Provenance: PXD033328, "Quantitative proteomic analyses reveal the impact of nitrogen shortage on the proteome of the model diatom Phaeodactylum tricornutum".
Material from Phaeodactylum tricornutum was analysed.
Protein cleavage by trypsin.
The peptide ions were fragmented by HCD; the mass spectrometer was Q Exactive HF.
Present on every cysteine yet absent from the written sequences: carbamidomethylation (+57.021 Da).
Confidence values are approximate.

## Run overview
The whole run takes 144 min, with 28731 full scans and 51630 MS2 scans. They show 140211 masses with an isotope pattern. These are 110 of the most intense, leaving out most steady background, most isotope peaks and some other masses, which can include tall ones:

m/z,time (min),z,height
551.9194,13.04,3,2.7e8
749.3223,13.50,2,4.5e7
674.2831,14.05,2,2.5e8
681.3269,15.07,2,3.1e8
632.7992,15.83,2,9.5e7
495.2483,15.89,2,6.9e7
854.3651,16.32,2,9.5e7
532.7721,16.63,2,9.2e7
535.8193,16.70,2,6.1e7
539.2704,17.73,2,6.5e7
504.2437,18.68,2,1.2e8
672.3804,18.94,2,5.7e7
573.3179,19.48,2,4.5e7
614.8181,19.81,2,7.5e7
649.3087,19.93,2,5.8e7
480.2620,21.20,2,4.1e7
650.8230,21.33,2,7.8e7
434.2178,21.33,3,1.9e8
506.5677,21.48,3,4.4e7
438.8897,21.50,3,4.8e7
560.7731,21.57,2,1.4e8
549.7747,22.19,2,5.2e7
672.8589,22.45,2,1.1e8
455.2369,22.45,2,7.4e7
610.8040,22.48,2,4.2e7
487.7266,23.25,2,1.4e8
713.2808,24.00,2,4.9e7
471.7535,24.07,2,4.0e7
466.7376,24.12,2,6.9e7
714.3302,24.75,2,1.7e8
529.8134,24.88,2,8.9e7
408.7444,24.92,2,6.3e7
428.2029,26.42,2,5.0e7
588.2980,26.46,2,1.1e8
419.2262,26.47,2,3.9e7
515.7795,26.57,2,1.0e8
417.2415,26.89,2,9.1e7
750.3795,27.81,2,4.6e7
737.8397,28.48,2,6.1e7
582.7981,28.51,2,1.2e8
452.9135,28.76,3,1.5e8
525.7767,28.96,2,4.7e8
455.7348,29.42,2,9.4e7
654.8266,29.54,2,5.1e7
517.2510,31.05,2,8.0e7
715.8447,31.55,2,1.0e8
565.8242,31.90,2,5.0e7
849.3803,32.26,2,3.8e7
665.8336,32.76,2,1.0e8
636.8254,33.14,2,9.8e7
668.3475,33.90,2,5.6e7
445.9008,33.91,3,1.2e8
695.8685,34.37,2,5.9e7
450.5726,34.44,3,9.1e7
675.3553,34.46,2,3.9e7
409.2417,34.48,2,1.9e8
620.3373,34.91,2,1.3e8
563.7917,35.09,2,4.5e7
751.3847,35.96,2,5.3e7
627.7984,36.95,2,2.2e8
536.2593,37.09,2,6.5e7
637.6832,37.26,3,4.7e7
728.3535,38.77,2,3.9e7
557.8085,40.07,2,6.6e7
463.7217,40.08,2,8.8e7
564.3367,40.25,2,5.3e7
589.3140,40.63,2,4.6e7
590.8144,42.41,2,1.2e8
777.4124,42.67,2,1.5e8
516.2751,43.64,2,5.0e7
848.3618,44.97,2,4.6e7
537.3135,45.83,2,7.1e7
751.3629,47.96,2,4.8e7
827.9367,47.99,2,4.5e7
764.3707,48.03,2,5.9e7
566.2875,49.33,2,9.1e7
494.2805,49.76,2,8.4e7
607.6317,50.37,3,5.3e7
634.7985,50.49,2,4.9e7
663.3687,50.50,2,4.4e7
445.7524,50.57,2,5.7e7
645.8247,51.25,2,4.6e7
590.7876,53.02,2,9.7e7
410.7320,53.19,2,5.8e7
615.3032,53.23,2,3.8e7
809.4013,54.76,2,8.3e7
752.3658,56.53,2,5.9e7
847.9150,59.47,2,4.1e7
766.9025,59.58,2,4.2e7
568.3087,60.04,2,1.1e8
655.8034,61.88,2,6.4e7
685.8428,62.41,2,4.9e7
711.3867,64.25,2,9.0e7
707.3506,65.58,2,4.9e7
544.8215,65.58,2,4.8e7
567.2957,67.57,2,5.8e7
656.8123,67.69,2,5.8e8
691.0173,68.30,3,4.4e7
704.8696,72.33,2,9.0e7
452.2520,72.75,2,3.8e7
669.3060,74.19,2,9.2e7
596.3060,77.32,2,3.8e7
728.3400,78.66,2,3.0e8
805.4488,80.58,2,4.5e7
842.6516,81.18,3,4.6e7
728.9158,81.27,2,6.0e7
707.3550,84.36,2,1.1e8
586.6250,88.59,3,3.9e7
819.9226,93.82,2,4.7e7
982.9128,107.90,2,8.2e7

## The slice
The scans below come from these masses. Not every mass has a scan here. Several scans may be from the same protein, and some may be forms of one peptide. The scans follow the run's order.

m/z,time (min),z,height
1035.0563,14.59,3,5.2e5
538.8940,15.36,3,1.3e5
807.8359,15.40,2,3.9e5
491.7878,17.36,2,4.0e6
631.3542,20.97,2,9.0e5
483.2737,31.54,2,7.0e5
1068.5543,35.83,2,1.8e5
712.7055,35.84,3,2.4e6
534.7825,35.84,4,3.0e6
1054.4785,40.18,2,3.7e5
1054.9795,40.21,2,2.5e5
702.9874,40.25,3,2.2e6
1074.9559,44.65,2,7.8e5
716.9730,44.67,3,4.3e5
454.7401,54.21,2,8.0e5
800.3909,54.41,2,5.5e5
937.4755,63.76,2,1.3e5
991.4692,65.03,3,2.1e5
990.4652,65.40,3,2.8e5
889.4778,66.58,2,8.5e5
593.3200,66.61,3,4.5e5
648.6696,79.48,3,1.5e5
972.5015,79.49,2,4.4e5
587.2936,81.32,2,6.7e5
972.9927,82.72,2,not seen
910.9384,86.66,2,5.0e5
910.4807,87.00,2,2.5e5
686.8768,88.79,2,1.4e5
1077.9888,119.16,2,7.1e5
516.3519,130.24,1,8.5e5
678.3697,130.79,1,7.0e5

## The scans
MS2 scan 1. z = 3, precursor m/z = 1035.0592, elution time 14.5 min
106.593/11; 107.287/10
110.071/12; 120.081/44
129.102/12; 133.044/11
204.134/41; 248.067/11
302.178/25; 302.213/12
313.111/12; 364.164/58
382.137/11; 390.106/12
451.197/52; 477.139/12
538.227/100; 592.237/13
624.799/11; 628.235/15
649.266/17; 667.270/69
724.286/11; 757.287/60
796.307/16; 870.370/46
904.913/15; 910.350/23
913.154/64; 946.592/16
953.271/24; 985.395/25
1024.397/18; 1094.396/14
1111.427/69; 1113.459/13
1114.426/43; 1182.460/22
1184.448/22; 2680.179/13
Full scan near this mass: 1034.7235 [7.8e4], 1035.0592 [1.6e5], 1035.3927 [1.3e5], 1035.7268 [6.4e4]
ID: FNNDHEIDESCNDESNASDNEESSCGK
Match confidence: very likely
Other contenders: none in contention
Ion assignments:
538.227,y5
667.270,y6
757.287,b6
364.164,y3
451.197,y4
870.370,b7
120.081,imm F
1114.426,b9
204.134,y2
985.395,b8
910.350,y8
1184.448,b10-NH3
649.266,y6-H2O
796.307,y7
1094.396,y10-H2O
592.237,y11++
477.139,internal SCND
390.106,internal CND
110.071,imm H
129.102,y1-H2O
133.044,imm C(cam)
382.137,internal DHE
248.067,internal SC

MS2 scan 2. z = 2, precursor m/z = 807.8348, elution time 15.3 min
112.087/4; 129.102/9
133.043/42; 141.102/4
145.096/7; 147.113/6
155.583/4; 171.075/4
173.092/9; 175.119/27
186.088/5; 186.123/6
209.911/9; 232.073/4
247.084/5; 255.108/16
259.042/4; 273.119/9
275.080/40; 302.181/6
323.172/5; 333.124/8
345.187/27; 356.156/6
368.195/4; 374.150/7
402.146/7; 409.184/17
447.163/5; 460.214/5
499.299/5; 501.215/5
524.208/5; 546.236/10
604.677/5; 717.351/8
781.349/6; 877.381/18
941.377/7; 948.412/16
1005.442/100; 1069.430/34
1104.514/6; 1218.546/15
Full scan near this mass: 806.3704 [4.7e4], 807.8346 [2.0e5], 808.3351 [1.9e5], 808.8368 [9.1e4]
ID: TACNVGACSAVDSM[+15.9949]R
Match confidence: near certain
Other contenders: none in contention
Ion assignments:
1005.442,y10-CH4SO
133.043,imm C(cam)
1069.430,y10
175.119,y1
345.187,y3-CH4SO
877.381,y8-CH4SO
409.184,y3
948.412,y9-CH4SO
1218.546,y12-CH4SO
546.236,b5
173.092,b2
333.124,b3
717.351,y7-CH4SO
374.150,internal CNV
941.377,y8
145.096,a2
781.349,y7
1104.514,y11-CH4SO
524.208,y4
447.163,b4
460.214,y4-CH4SO
112.087,imm R-NH3

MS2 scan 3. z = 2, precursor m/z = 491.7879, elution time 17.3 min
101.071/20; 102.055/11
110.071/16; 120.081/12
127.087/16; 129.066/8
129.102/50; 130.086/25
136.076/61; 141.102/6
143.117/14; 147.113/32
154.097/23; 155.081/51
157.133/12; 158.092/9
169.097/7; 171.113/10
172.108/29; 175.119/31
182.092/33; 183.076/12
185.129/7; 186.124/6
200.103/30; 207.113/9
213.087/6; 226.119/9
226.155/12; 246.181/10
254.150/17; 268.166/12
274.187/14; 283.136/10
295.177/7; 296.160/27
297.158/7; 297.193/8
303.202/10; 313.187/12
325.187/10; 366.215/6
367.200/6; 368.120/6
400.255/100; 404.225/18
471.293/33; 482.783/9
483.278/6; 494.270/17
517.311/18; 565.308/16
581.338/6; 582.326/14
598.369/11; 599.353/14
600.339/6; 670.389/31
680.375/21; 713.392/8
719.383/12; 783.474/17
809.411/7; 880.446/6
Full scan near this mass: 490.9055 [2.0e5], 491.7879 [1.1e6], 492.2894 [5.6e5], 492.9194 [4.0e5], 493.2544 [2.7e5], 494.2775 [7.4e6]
ID: QALAQAPGVK
Match confidence: near certain
Other contenders: none in contention
Ion assignments:
400.255,y4
155.081,internal PG
129.102,y1-H2O
182.092,b2-H2O
471.293,y5
147.113,y1
670.389,y7
200.103,b2
172.108,a2
296.160,b3-NH3
130.086,y1-NH3
680.375,b7
101.071,a1
254.150,internal PGV
783.474,y8
494.270,b5-H2O
565.308,b6-H2O
127.087,internal PG-CO
599.353,y6
582.326,y6-NH3
719.383,b8-H2O
183.076,b2-NH3
313.187,b3
157.133,internal AL-CO
303.202,y3
325.187,internal APGV
246.181,y2
226.119,internal APG
482.783,prec-H2O++
295.177,b3-H2O
185.129,internal AL
169.097,internal AP
297.158,internal QAP
367.200,b4-NH3
483.278,prec-NH3++
366.215,b4-H2O
141.102,internal AP-CO

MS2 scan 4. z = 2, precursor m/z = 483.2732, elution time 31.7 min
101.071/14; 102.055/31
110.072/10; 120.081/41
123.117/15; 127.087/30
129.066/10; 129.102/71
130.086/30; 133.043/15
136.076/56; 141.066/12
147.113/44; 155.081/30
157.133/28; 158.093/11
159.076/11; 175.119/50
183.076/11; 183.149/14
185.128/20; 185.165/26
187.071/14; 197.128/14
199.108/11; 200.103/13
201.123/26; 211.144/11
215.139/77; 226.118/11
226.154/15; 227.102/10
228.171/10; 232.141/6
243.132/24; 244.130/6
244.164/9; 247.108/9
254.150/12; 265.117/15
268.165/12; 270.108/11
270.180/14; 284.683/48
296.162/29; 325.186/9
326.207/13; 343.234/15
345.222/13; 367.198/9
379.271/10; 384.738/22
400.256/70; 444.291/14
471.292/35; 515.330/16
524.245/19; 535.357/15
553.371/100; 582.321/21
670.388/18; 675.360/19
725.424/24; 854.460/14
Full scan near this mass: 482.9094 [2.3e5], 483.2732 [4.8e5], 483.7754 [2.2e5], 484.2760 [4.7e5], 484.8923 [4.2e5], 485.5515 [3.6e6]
Compared with scan 3, this peptide measures about 17.03 Da lighter. Shared peaks include scan 3's y1, y4, y5 and y7. Shifted by that mass: scan 3's b2 to 183.076, b3 to 296.162.
ID: [-17.0265]-QALAQAPGVK
Match confidence: near certain
Other contenders: none in contention
Ion assignments:
129.102,y1-H2O
400.256,y4
147.113,y1
471.292,y5
130.086,y1-NH3
155.081,a2
296.162,b3
582.321,y6-NH3
670.388,y7
101.071,imm Q
254.150,internal PGV
268.165,a3
226.118,internal APG
183.076,b2
228.171,y2-H2O
367.198,b4
325.186,internal APGV

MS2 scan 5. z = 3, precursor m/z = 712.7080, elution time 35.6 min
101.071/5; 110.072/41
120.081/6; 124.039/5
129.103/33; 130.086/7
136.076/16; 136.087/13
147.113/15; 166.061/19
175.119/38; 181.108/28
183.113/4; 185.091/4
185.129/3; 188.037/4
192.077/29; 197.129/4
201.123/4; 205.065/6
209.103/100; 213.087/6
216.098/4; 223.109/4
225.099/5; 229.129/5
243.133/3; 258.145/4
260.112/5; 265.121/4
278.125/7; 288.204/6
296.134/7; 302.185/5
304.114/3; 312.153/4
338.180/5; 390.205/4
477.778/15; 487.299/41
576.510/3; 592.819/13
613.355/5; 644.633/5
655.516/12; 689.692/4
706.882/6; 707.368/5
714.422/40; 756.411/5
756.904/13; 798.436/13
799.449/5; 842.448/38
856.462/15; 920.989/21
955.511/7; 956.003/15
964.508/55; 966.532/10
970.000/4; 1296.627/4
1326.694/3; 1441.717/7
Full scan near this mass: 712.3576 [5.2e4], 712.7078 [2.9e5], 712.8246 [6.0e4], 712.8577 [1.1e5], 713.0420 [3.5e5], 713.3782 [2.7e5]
ID: AHSESIVVETERPVDVAAAR
Match confidence: near certain
Other contenders: none in contention
Ion assignments:
209.103,b2
964.508,y18++
487.299,y5
110.072,imm H
175.119,y1
181.108,a2
920.989,y17++
477.778,y9++
956.003,y18-NH3++
856.462,y16++
592.819,y11++
798.436,y8
296.134,b3
278.125,b3-H2O
955.511,y18-H2O++
706.882,y13++
756.411,y14++
225.099,internal HS
229.129,y2-NH3
197.129,internal PV
201.123,internal SI
312.153,internal PVD
183.113,internal SI-H2O
304.114,internal SES

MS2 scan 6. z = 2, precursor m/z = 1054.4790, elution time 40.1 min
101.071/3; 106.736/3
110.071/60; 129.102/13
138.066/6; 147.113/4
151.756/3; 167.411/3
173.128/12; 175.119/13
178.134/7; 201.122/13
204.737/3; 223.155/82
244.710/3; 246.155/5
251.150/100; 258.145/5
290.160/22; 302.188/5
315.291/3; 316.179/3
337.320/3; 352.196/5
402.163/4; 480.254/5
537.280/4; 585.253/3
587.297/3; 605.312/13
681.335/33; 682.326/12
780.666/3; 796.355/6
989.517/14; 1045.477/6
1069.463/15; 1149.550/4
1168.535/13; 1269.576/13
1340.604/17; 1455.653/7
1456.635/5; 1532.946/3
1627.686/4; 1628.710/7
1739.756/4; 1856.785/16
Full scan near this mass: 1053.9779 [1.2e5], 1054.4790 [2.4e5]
ID: HLTQGDDATVCIDNSSAFR via the M+1 peak
Match confidence: near certain
Other contenders: none in contention
Ion assignments:
251.150,b2
223.155,a2
110.071,imm H
681.335,y6
1340.604,y12
1856.785,y17
1069.463,y9
201.122,internal TV
1269.576,y11
175.119,y1
1168.535,y10
173.128,internal TV-CO
1455.653,y13
1045.477,prec-NH3++
796.355,y7
352.196,b3
480.254,b4
1627.686,b15
402.163,internal TQGD
537.280,b5
101.071,imm Q

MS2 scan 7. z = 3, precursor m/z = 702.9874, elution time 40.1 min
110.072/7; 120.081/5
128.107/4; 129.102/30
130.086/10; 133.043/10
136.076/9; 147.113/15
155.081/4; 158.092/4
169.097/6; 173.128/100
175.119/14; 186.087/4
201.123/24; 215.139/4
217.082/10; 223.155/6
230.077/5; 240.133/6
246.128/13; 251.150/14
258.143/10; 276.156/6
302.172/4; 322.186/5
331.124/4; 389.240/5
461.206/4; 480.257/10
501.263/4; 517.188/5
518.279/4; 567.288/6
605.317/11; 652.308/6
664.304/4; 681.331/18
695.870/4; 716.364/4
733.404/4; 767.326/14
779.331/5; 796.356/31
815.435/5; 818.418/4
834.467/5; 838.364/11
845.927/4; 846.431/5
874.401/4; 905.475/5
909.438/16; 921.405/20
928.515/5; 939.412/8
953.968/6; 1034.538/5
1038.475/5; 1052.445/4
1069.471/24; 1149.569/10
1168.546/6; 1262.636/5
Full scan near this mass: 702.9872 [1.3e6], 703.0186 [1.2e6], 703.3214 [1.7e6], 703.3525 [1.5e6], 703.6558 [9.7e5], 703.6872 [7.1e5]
ID: HLTQGDDATVCIDNSSAFR
Match confidence: near certain
Other contenders: none in contention
Ion assignments:
796.356,y7
1069.471,y9
921.405,b9-H2O
681.331,y6
909.438,y8
251.150,b2
175.119,y1
767.326,b7
838.364,b8
480.257,b4
133.043,imm C(cam)
939.412,b9
110.072,imm H
567.288,y5
1168.546,y10
223.155,a2
652.308,b6
322.186,y2
1038.475,b10
779.331,y7-NH3
120.081,imm F
158.092,y1-NH3
461.206,b9-H2O++
664.304,y6-NH3
1052.445,y9-NH3

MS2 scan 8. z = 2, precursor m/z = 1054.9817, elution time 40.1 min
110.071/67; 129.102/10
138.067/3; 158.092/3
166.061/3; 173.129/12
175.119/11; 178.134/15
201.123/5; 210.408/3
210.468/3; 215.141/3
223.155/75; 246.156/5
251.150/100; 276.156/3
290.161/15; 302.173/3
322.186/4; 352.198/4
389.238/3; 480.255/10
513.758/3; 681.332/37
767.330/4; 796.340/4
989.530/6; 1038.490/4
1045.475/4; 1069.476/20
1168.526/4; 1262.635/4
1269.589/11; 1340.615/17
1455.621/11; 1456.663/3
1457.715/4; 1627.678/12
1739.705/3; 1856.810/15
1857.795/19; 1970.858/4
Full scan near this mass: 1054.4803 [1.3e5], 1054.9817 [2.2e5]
ID: HLTQGDDATVCIDNSSAFR via the M+2 peak
Match confidence: near certain
Other contenders: none in contention
Ion assignments:
251.150,b2
223.155,a2
110.071,imm H
681.332,y6
1069.476,y9
1340.615,y12
1856.810,y17
173.129,internal TV-CO
1627.678,b15
1269.589,y11
175.119,y1
480.255,b4
201.123,internal TV
767.330,b7
1038.490,b10
322.186,y2
352.198,b3
1168.526,y10
1045.475,prec-NH3++
158.092,y1-NH3
215.141,internal LT

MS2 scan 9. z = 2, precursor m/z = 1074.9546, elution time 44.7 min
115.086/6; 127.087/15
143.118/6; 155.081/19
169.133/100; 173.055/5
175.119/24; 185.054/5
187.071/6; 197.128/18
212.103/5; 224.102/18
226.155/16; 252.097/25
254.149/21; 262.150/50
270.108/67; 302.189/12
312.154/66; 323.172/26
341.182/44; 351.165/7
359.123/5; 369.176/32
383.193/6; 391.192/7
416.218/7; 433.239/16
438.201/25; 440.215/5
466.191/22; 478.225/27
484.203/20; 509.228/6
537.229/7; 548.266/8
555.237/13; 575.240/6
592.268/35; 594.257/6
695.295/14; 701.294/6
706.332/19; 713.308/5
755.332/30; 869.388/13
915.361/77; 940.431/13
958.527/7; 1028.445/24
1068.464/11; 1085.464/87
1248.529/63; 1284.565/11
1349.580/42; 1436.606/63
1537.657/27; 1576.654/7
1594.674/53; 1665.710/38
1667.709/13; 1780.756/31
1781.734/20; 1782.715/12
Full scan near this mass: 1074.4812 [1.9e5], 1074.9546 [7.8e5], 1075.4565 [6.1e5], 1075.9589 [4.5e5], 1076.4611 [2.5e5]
ID: DGPVDAGTSTYGICYNSESR
Match confidence: very likely
Other contenders: none in contention
Ion assignments:
169.133,internal PV-CO
1085.464,y9
915.361,y7
270.108,b3
312.154,internal PVD
1248.529,y10
1436.606,y12
1594.674,y14
262.150,y2
341.182,a4
1349.580,y11
1665.710,y15
592.268,y5
369.176,b4
1780.756,y16
755.332,y6
1537.657,y13
478.225,y4
252.097,b3-H2O
175.119,y1
1028.445,y8
466.191,b5-H2O
254.149,internal GPV
484.203,b5
155.081,internal GP
197.128,internal PV
127.087,internal GP-CO
695.295,b8-H2O
555.237,b6
1576.654,y14-H2O
351.165,b4-H2O
537.229,b6-H2O
391.192,y3
187.071,internal DA
575.240,y5-NH3
383.193,internal PVDA
440.215,internal PVDAG
713.308,b8
173.055,b2

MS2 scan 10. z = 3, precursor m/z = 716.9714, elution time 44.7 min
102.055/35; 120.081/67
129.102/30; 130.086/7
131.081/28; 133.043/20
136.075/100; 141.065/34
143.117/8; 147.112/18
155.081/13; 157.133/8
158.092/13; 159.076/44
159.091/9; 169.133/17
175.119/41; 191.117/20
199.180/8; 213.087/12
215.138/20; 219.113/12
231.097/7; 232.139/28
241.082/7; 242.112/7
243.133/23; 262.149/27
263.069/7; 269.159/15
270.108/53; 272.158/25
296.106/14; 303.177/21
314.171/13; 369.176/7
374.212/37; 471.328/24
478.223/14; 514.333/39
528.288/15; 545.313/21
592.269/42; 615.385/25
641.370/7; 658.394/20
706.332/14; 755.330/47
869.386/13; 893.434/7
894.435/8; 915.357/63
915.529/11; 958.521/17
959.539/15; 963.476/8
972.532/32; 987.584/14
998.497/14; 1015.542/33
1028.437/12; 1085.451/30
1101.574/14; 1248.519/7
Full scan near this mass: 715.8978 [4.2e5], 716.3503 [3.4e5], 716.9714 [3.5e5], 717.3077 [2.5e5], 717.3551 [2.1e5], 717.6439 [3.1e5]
Same neutral mass as scan 9, in a different charge state and at about the same time. The peaks in common include that scan's y2, y4, y5, y6, y7, y8, y9 and y10.
ID: DGPVDAGTSTYGICYNSESR
Match confidence: very likely
Other contenders: none in contention
Ion assignments:
136.075,imm Y
915.357,y7
270.108,b3
755.330,y6
592.269,y5
175.119,y1
102.055,imm E
1085.451,y9
262.149,y2
133.043,imm C(cam)
478.223,y4
158.092,y1-NH3
1028.437,y8
1248.519,y10
369.176,b4
231.097,y4-NH3++
242.112,a3

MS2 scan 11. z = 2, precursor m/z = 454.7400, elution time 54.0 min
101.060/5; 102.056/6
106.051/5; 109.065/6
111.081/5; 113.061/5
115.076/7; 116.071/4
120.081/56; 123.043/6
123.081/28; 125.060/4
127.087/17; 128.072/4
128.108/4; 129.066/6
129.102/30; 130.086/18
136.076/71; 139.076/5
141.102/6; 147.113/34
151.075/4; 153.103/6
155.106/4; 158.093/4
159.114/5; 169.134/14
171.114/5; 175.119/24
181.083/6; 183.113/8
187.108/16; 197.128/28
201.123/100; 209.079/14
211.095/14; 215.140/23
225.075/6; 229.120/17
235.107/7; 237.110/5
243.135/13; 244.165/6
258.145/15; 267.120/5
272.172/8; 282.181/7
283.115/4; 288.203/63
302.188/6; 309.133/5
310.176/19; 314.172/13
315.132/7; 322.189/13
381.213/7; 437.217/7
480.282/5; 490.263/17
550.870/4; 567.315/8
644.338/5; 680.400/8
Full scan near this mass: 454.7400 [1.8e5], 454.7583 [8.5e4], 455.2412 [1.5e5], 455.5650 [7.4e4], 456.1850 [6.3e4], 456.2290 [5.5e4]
ID: no reliable match

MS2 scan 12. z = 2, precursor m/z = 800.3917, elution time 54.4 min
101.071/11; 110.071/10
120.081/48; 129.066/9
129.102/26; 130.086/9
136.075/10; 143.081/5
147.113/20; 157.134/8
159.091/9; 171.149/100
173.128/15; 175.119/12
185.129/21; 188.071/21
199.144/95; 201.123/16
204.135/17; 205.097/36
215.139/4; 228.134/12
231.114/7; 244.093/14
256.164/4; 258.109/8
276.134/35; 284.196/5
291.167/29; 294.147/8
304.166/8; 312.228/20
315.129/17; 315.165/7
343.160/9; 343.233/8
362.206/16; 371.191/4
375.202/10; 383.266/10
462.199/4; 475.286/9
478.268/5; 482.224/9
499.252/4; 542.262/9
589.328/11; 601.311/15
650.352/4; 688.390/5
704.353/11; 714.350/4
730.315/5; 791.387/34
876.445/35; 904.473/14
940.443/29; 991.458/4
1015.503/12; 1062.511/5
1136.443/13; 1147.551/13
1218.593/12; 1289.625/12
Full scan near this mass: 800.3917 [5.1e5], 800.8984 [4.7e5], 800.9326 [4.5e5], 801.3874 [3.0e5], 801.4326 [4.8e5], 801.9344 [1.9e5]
ID: VVFGAADPETATFM[+15.9949]K
Match confidence: very likely
Other contenders: none in contention
Ion assignments:
171.149,a2
199.144,b2
120.081,imm F
876.445,y8-CH4SO
276.134,internal FGA
791.387,prec-H2O++
940.443,y8
129.102,y1-H2O
147.113,y1
315.129,internal GAAD
375.202,internal VFGA
542.262,y4
130.086,y1-NH3
294.147,y2
258.109,internal AAD
304.166,internal VFG
478.268,y4-CH4SO
1062.511,y10-CH4SO
650.352,y6-CH4SO
714.350,y6
Probably mixed in: VVIAADQISDNLASGK (2+), giving y2 204.135, y3 291.167, b3 312.228, b4 383.266, y5 475.286, y6 589.328, y7 704.353, y9 904.473, y11 1147.551, y12 1218.593, y13 1289.625

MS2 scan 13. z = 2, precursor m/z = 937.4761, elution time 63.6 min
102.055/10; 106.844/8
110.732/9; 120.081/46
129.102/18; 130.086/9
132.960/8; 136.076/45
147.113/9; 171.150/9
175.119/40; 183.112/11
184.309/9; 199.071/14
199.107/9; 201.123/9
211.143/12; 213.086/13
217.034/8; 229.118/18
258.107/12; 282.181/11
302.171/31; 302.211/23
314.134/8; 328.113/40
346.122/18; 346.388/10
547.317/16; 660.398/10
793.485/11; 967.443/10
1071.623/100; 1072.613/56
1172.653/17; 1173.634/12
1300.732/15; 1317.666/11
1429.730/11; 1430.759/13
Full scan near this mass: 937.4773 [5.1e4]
ID: ESEVEQTPSNLITTVAR
Match confidence: very likely
Other contenders: none in contention
Ion assignments:
1071.623,y10
175.119,y1
328.113,b3-H2O
302.171,internal TTV
346.122,b3
1172.653,y11
547.317,y5
1300.732,y12
199.071,b2-H2O
1429.730,y13
102.055,a1
660.398,y6

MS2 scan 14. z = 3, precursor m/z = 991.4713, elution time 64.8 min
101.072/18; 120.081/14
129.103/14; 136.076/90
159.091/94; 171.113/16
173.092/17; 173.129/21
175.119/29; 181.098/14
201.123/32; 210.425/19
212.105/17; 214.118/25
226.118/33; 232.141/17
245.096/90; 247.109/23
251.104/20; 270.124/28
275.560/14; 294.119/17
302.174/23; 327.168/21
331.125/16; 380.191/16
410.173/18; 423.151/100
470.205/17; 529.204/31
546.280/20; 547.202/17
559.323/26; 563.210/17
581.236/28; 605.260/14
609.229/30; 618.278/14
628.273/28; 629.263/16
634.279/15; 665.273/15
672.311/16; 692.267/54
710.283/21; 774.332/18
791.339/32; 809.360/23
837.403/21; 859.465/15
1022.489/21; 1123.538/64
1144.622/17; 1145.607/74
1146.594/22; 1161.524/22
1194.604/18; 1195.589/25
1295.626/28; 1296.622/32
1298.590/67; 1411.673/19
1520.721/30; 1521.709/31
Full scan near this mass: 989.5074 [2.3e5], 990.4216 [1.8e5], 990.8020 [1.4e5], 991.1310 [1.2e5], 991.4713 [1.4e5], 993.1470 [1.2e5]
ID: LVDNTEQLEYPM[+15.9949]PQTATGQYDVEVGR via the M+3 peak
Match confidence: very likely
Other contenders: none in contention
Ion assignments:
136.076,imm Y
1123.538,y10
1296.622,y12 isotope
1520.721,y14
175.119,y1
1295.626,y12
559.323,y5
1022.489,y9
837.403,y7
101.072,imm Q
232.141,y2
672.311,b6

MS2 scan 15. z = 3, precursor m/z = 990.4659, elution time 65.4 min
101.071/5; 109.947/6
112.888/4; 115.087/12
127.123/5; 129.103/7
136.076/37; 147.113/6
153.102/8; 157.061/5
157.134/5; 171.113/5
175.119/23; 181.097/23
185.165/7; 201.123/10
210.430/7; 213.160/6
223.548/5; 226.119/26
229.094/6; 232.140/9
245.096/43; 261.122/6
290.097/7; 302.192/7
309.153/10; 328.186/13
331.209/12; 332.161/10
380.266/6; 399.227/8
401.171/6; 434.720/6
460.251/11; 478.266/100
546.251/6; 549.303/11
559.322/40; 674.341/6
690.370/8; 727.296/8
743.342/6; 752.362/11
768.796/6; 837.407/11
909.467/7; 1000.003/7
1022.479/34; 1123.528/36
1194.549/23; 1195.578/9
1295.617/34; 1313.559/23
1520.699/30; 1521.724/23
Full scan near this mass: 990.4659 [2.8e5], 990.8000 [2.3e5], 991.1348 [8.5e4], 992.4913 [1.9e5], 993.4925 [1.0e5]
ID: LVDNTEQLEYPM[+15.9949]PQTATGQYDVEVGR
Match confidence: very likely
Other contenders: none in contention
Ion assignments:
559.322,y5
136.076,imm Y
1123.528,y10
1295.617,y12
1022.479,y9
175.119,y1
328.186,b3
331.209,y3
460.251,y4
837.407,y7
752.362,y14-NH3++
232.140,y2
185.165,a2
674.341,y6
213.160,b2
101.071,imm Q

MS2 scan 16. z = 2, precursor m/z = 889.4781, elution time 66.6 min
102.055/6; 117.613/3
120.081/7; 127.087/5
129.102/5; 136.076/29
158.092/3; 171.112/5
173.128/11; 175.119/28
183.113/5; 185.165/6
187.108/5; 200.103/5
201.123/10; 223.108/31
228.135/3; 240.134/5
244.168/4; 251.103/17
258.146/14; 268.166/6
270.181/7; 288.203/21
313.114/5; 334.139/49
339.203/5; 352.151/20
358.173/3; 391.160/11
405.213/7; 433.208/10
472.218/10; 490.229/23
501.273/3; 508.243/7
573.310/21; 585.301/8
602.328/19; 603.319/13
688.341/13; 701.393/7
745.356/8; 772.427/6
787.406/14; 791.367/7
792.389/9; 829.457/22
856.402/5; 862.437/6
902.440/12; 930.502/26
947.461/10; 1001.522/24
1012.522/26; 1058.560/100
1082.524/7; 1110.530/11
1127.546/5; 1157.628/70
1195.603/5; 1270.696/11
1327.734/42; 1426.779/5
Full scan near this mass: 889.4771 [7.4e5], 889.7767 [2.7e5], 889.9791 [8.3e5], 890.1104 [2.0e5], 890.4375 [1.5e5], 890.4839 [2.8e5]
ID: SYTVGIVGATGAVGQEIR
Match confidence: near certain
Other contenders: none in contention
Ion assignments:
1058.560,y11
1157.628,y12
334.139,b3-H2O
1327.734,y14
223.108,a2
136.076,imm Y
175.119,y1
930.502,y9
490.229,b5-H2O
829.457,y8
288.203,y2
352.151,b3
602.328,y5
251.103,b2
258.146,internal TVG
603.319,b6-H2O
173.128,internal TV-CO
201.123,internal TV
433.208,b4-H2O
585.301,y5-NH3
270.181,internal VGI
701.393,y6
508.243,b5
772.427,y7
102.055,imm E
183.113,internal TV-H2O
240.134,internal TVG-H2O
171.112,internal GI
501.273,y10++
158.092,y1-NH3
228.135,internal VGA

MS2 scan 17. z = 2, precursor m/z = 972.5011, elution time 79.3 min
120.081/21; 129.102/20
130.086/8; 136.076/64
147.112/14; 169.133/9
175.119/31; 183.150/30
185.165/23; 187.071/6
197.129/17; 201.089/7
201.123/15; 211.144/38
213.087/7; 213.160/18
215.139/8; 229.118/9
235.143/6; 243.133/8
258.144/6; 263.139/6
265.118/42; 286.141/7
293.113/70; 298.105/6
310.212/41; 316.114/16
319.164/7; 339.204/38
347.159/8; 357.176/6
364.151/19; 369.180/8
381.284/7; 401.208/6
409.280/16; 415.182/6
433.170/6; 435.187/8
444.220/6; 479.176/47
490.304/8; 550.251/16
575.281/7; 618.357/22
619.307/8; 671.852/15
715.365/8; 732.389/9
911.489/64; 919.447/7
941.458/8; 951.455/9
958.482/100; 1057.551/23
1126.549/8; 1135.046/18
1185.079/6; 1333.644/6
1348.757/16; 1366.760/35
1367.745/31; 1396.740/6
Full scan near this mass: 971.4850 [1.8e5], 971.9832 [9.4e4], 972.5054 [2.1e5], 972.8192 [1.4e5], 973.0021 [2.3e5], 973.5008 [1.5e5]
ID: YEADVPLVVPEINGAETK
Match confidence: near certain
Other contenders: none in contention
Ion assignments:
958.482,y9
293.113,b2
136.076,imm Y
479.176,b4
265.118,a2
310.212,internal VPL
211.144,internal PL
1366.760,y13
183.150,internal PL-CO
1057.551,y10
185.165,internal LV-CO
129.102,y1-H2O
364.151,b3
213.160,internal LV
197.129,internal VP
316.114,internal EAD
1348.757,y13-H2O
409.280,internal VPLV
147.112,y1
169.133,internal VP-CO
732.389,y7
215.139,internal EI-CO
941.458,y9-NH3
715.365,y7-NH3
130.086,y1-NH3
243.133,internal EI
619.307,y6
286.141,internal ADV
201.089,internal EA
298.105,internal EAD-H2O
415.182,internal EADV
357.176,internal EIN
187.071,internal AD

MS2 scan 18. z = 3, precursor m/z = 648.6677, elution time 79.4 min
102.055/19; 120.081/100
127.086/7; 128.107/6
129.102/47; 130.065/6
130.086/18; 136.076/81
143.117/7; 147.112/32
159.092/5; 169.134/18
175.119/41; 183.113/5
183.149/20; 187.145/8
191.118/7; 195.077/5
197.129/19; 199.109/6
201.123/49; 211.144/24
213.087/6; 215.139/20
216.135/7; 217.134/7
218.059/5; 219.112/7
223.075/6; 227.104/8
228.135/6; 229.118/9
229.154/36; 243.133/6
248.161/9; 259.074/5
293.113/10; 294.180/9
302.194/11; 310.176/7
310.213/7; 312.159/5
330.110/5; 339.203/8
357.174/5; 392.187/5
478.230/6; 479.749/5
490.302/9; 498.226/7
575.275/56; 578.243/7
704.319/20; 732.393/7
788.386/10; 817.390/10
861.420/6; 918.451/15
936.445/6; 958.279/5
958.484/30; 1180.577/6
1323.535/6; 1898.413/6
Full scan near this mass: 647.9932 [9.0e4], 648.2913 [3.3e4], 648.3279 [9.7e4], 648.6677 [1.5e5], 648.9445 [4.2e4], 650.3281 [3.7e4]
Same neutral mass as scan 17, in a different charge state and at about the same time. Shared peaks include scan 17's b2, y1, y7 and y9.
ID: YEADVPLVVPEINGAETK
Match confidence: very likely
Other contenders: none in contention
Ion assignments:
136.076,imm Y
129.102,y1-H2O
147.112,y1
958.484,y9
102.055,imm E
130.086,y1-NH3
788.386,b7
293.113,b2
248.161,y2
578.243,b5
310.213,internal VPL
732.393,y7
861.420,y8
479.749,y9++
357.174,internal EIN

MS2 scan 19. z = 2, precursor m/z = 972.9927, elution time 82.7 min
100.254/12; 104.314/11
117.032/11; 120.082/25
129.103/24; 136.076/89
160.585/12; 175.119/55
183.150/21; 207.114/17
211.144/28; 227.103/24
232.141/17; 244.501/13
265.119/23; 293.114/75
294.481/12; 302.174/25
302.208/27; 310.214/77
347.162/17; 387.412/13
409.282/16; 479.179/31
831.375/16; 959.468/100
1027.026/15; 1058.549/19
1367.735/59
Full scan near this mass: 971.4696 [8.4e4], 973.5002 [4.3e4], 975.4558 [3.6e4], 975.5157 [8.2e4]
Compared with scan 17, the neutral mass is about 0.98 Da heavier. The peaks in common include scan 17's b2 and b4. Shifted by that mass: that scan's y9 to 959.468, y10 to 1058.549, y13 to 1367.735.
ID: YEADVPLVVPEIN[+0.9840]GAETK
Match confidence: likely
Other contenders: none in contention
Ion assignments:
959.468,y9
136.076,imm Y
310.214,internal VPL
293.114,b2
1367.735,y13
479.179,b4
211.144,internal PL
129.103,y1-H2O
227.103,internal PE
265.119,a2
183.150,internal PL-CO
1058.549,y10
409.282,internal VPLV

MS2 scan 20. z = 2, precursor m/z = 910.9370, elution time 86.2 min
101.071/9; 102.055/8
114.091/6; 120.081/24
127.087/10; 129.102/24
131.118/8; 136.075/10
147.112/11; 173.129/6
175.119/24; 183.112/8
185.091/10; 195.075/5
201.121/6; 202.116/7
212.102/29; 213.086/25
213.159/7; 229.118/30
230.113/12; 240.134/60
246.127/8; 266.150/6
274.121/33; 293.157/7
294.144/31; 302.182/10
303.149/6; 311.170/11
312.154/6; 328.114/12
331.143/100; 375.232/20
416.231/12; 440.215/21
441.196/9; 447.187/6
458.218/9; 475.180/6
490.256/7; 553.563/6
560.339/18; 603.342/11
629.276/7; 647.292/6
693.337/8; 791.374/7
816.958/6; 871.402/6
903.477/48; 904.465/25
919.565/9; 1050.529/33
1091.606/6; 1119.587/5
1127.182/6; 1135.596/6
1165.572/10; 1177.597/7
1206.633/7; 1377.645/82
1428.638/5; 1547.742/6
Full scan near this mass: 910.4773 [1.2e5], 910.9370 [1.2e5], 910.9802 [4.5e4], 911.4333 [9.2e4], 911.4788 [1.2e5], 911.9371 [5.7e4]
ID: ICGLPDDFPLSCTAVR
Match confidence: near certain
Other contenders: none in contention
Ion assignments:
331.143,b3
1377.645,y12
903.477,y8
1050.529,y9
274.121,b2
175.119,y1
120.081,imm F
328.114,internal PDD
1165.572,y10
441.196,internal LPDD
693.337,y6
246.127,a2
1547.742,y14
303.149,a3
475.180,internal PDDF

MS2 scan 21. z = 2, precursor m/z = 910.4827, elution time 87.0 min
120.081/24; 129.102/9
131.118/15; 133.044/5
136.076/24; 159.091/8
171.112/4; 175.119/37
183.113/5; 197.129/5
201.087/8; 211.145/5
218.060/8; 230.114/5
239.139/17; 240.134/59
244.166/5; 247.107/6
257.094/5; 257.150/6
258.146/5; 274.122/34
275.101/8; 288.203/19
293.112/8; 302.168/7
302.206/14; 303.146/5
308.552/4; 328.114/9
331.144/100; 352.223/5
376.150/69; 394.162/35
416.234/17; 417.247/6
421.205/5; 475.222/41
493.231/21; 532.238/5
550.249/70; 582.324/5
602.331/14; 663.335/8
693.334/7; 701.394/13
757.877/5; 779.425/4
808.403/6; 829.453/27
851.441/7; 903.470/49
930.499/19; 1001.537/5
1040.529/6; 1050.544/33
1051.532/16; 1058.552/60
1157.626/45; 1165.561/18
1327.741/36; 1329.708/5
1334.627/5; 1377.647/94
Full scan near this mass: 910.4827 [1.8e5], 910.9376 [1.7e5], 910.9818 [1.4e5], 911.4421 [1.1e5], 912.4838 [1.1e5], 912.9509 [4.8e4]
Relative to scan 16, the neutral mass is about 42.01 Da heavier. Recurring here: scan 16's y2, y5, y6, y8, y9, y11, y12 and y14. Shifted by that mass: that scan's b2 to 293.112, b3 to 394.162, b5 to 550.249.
ID: [+42.0106]-SYTVGIVGATGAVGQEIR
Match confidence: near certain
Other contenders: none in contention
Ion assignments:
550.249,b5
376.150,b3-H2O
1058.552,y11
240.134,internal TVG-H2O
1157.626,y12
475.222,b4-H2O
175.119,y1
1327.741,y14
394.162,b3
829.453,y8
136.076,imm Y
493.231,b4
288.203,y2
930.499,y9
602.331,y5
701.394,y6
663.335,b6
275.101,b2-H2O
293.112,b2
417.247,y3
532.238,b5-H2O
1001.537,y10
258.146,internal TVG
230.114,internal GAT
171.112,internal GI

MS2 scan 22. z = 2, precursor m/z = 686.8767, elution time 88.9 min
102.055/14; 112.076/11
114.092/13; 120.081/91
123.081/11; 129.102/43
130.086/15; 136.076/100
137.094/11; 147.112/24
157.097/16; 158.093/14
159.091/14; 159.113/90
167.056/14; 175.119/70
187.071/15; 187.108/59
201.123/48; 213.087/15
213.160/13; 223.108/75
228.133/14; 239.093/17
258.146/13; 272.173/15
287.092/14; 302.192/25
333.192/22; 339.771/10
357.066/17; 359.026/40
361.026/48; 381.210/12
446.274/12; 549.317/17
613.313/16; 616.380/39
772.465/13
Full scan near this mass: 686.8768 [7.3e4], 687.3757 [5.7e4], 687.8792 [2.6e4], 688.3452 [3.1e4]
ID: SVVGEEGVLGLWK
Match confidence: near certain
Other contenders: none in contention
Ion assignments:
159.113,a2
187.108,b2
129.102,y1-H2O
616.380,y5
147.112,y1
333.192,y2
130.086,y1-NH3
102.055,imm E
159.091,imm W
772.465,y7
446.274,y3

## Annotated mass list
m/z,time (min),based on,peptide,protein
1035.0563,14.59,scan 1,FNNDHEIDESCNDESNASDNEESSCGK,ISIP2B
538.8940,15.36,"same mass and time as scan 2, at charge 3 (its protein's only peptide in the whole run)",TACNVGACSAVDSM[+15.9949]R,Uncharacterized protein (B7FXK5) (rests on one peptide)
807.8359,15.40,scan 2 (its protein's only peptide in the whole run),TACNVGACSAVDSM[+15.9949]R,Uncharacterized protein (B7FXK5) (rests on one peptide)
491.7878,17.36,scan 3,QALAQAPGVK,aspartate-semialdehyde dehydrogenase (B7FUX7)
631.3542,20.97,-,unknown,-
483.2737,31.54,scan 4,[-17.0265]-QALAQAPGVK,aspartate-semialdehyde dehydrogenase (B7FUX7)
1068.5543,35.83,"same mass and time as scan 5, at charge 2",AHSESIVVETERPVDVAAAR,aspartate-semialdehyde dehydrogenase (B7FUX7)
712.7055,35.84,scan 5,AHSESIVVETERPVDVAAAR,aspartate-semialdehyde dehydrogenase (B7FUX7)
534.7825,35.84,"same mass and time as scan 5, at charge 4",AHSESIVVETERPVDVAAAR,aspartate-semialdehyde dehydrogenase (B7FUX7)
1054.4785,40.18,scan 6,HLTQGDDATVCIDNSSAFR via the M+1 peak,aspartate-semialdehyde dehydrogenase (B7FUX7)
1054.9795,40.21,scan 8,HLTQGDDATVCIDNSSAFR via the M+2 peak,aspartate-semialdehyde dehydrogenase (B7FUX7)
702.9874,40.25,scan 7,HLTQGDDATVCIDNSSAFR,aspartate-semialdehyde dehydrogenase (B7FUX7)
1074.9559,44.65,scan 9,DGPVDAGTSTYGICYNSESR,ISIP2B
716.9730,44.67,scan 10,DGPVDAGTSTYGICYNSESR,ISIP2B
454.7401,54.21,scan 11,unknown,-
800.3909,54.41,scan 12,VVFGAADPETATFM[+15.9949]K,Uncharacterized protein (A0A8J9S1X8)
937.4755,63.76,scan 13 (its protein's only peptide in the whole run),ESEVEQTPSNLITTVAR,Uncharacterized protein (A0A8J9SE19) (rests on one peptide)
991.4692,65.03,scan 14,LVDNTEQLEYPM[+15.9949]PQTATGQYDVEVGR via the M+3 peak,aspartate-semialdehyde dehydrogenase (B7FUX7)
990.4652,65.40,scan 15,LVDNTEQLEYPM[+15.9949]PQTATGQYDVEVGR,aspartate-semialdehyde dehydrogenase (B7FUX7)
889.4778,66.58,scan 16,SYTVGIVGATGAVGQEIR,aspartate-semialdehyde dehydrogenase (B7FUX7)
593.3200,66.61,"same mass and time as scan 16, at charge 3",SYTVGIVGATGAVGQEIR,aspartate-semialdehyde dehydrogenase (B7FUX7)
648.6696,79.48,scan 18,YEADVPLVVPEINGAETK,aspartate-semialdehyde dehydrogenase (B7FUX7)
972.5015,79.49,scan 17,YEADVPLVVPEINGAETK,aspartate-semialdehyde dehydrogenase (B7FUX7)
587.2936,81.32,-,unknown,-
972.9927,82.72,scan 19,YEADVPLVVPEIN[+0.9840]GAETK (uncertain),"aspartate-semialdehyde dehydrogenase (B7FUX7), if the peptide is right"
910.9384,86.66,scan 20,ICGLPDDFPLSCTAVR,aspartate-semialdehyde dehydrogenase (B7FUX7)
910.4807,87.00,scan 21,[+42.0106]-SYTVGIVGATGAVGQEIR,aspartate-semialdehyde dehydrogenase (B7FUX7)
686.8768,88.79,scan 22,SVVGEEGVLGLWK,Uncharacterized protein (A0A8J9S1X8)
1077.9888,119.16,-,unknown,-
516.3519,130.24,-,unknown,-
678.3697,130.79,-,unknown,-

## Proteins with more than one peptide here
- Scans 1, 9 and 10: 2 peptides of Iron starvation induced protein (ISIP2B, B7G9B1). These scans cover residues 119-145 and 157-176 of its 327 residues.
- Scans 3, 4, 5, 6, 7, 8, 14, 15, 16, 17, 18, 20 and 21: 7 peptides of aspartate-semialdehyde dehydrogenase (PHATRDRAFT_10757, B7FUX7). These scans cover residues 2-19, 83-119, 221-236 and 242-297 of its 345 residues. Scan 19 may belong here too.
- Scans 12 and 22: 2 peptides of Uncharacterized protein (PTTT1_LOCUS12726, A0A8J9S1X8). These scans cover residues 20-32 and 57-71 of its 255 residues.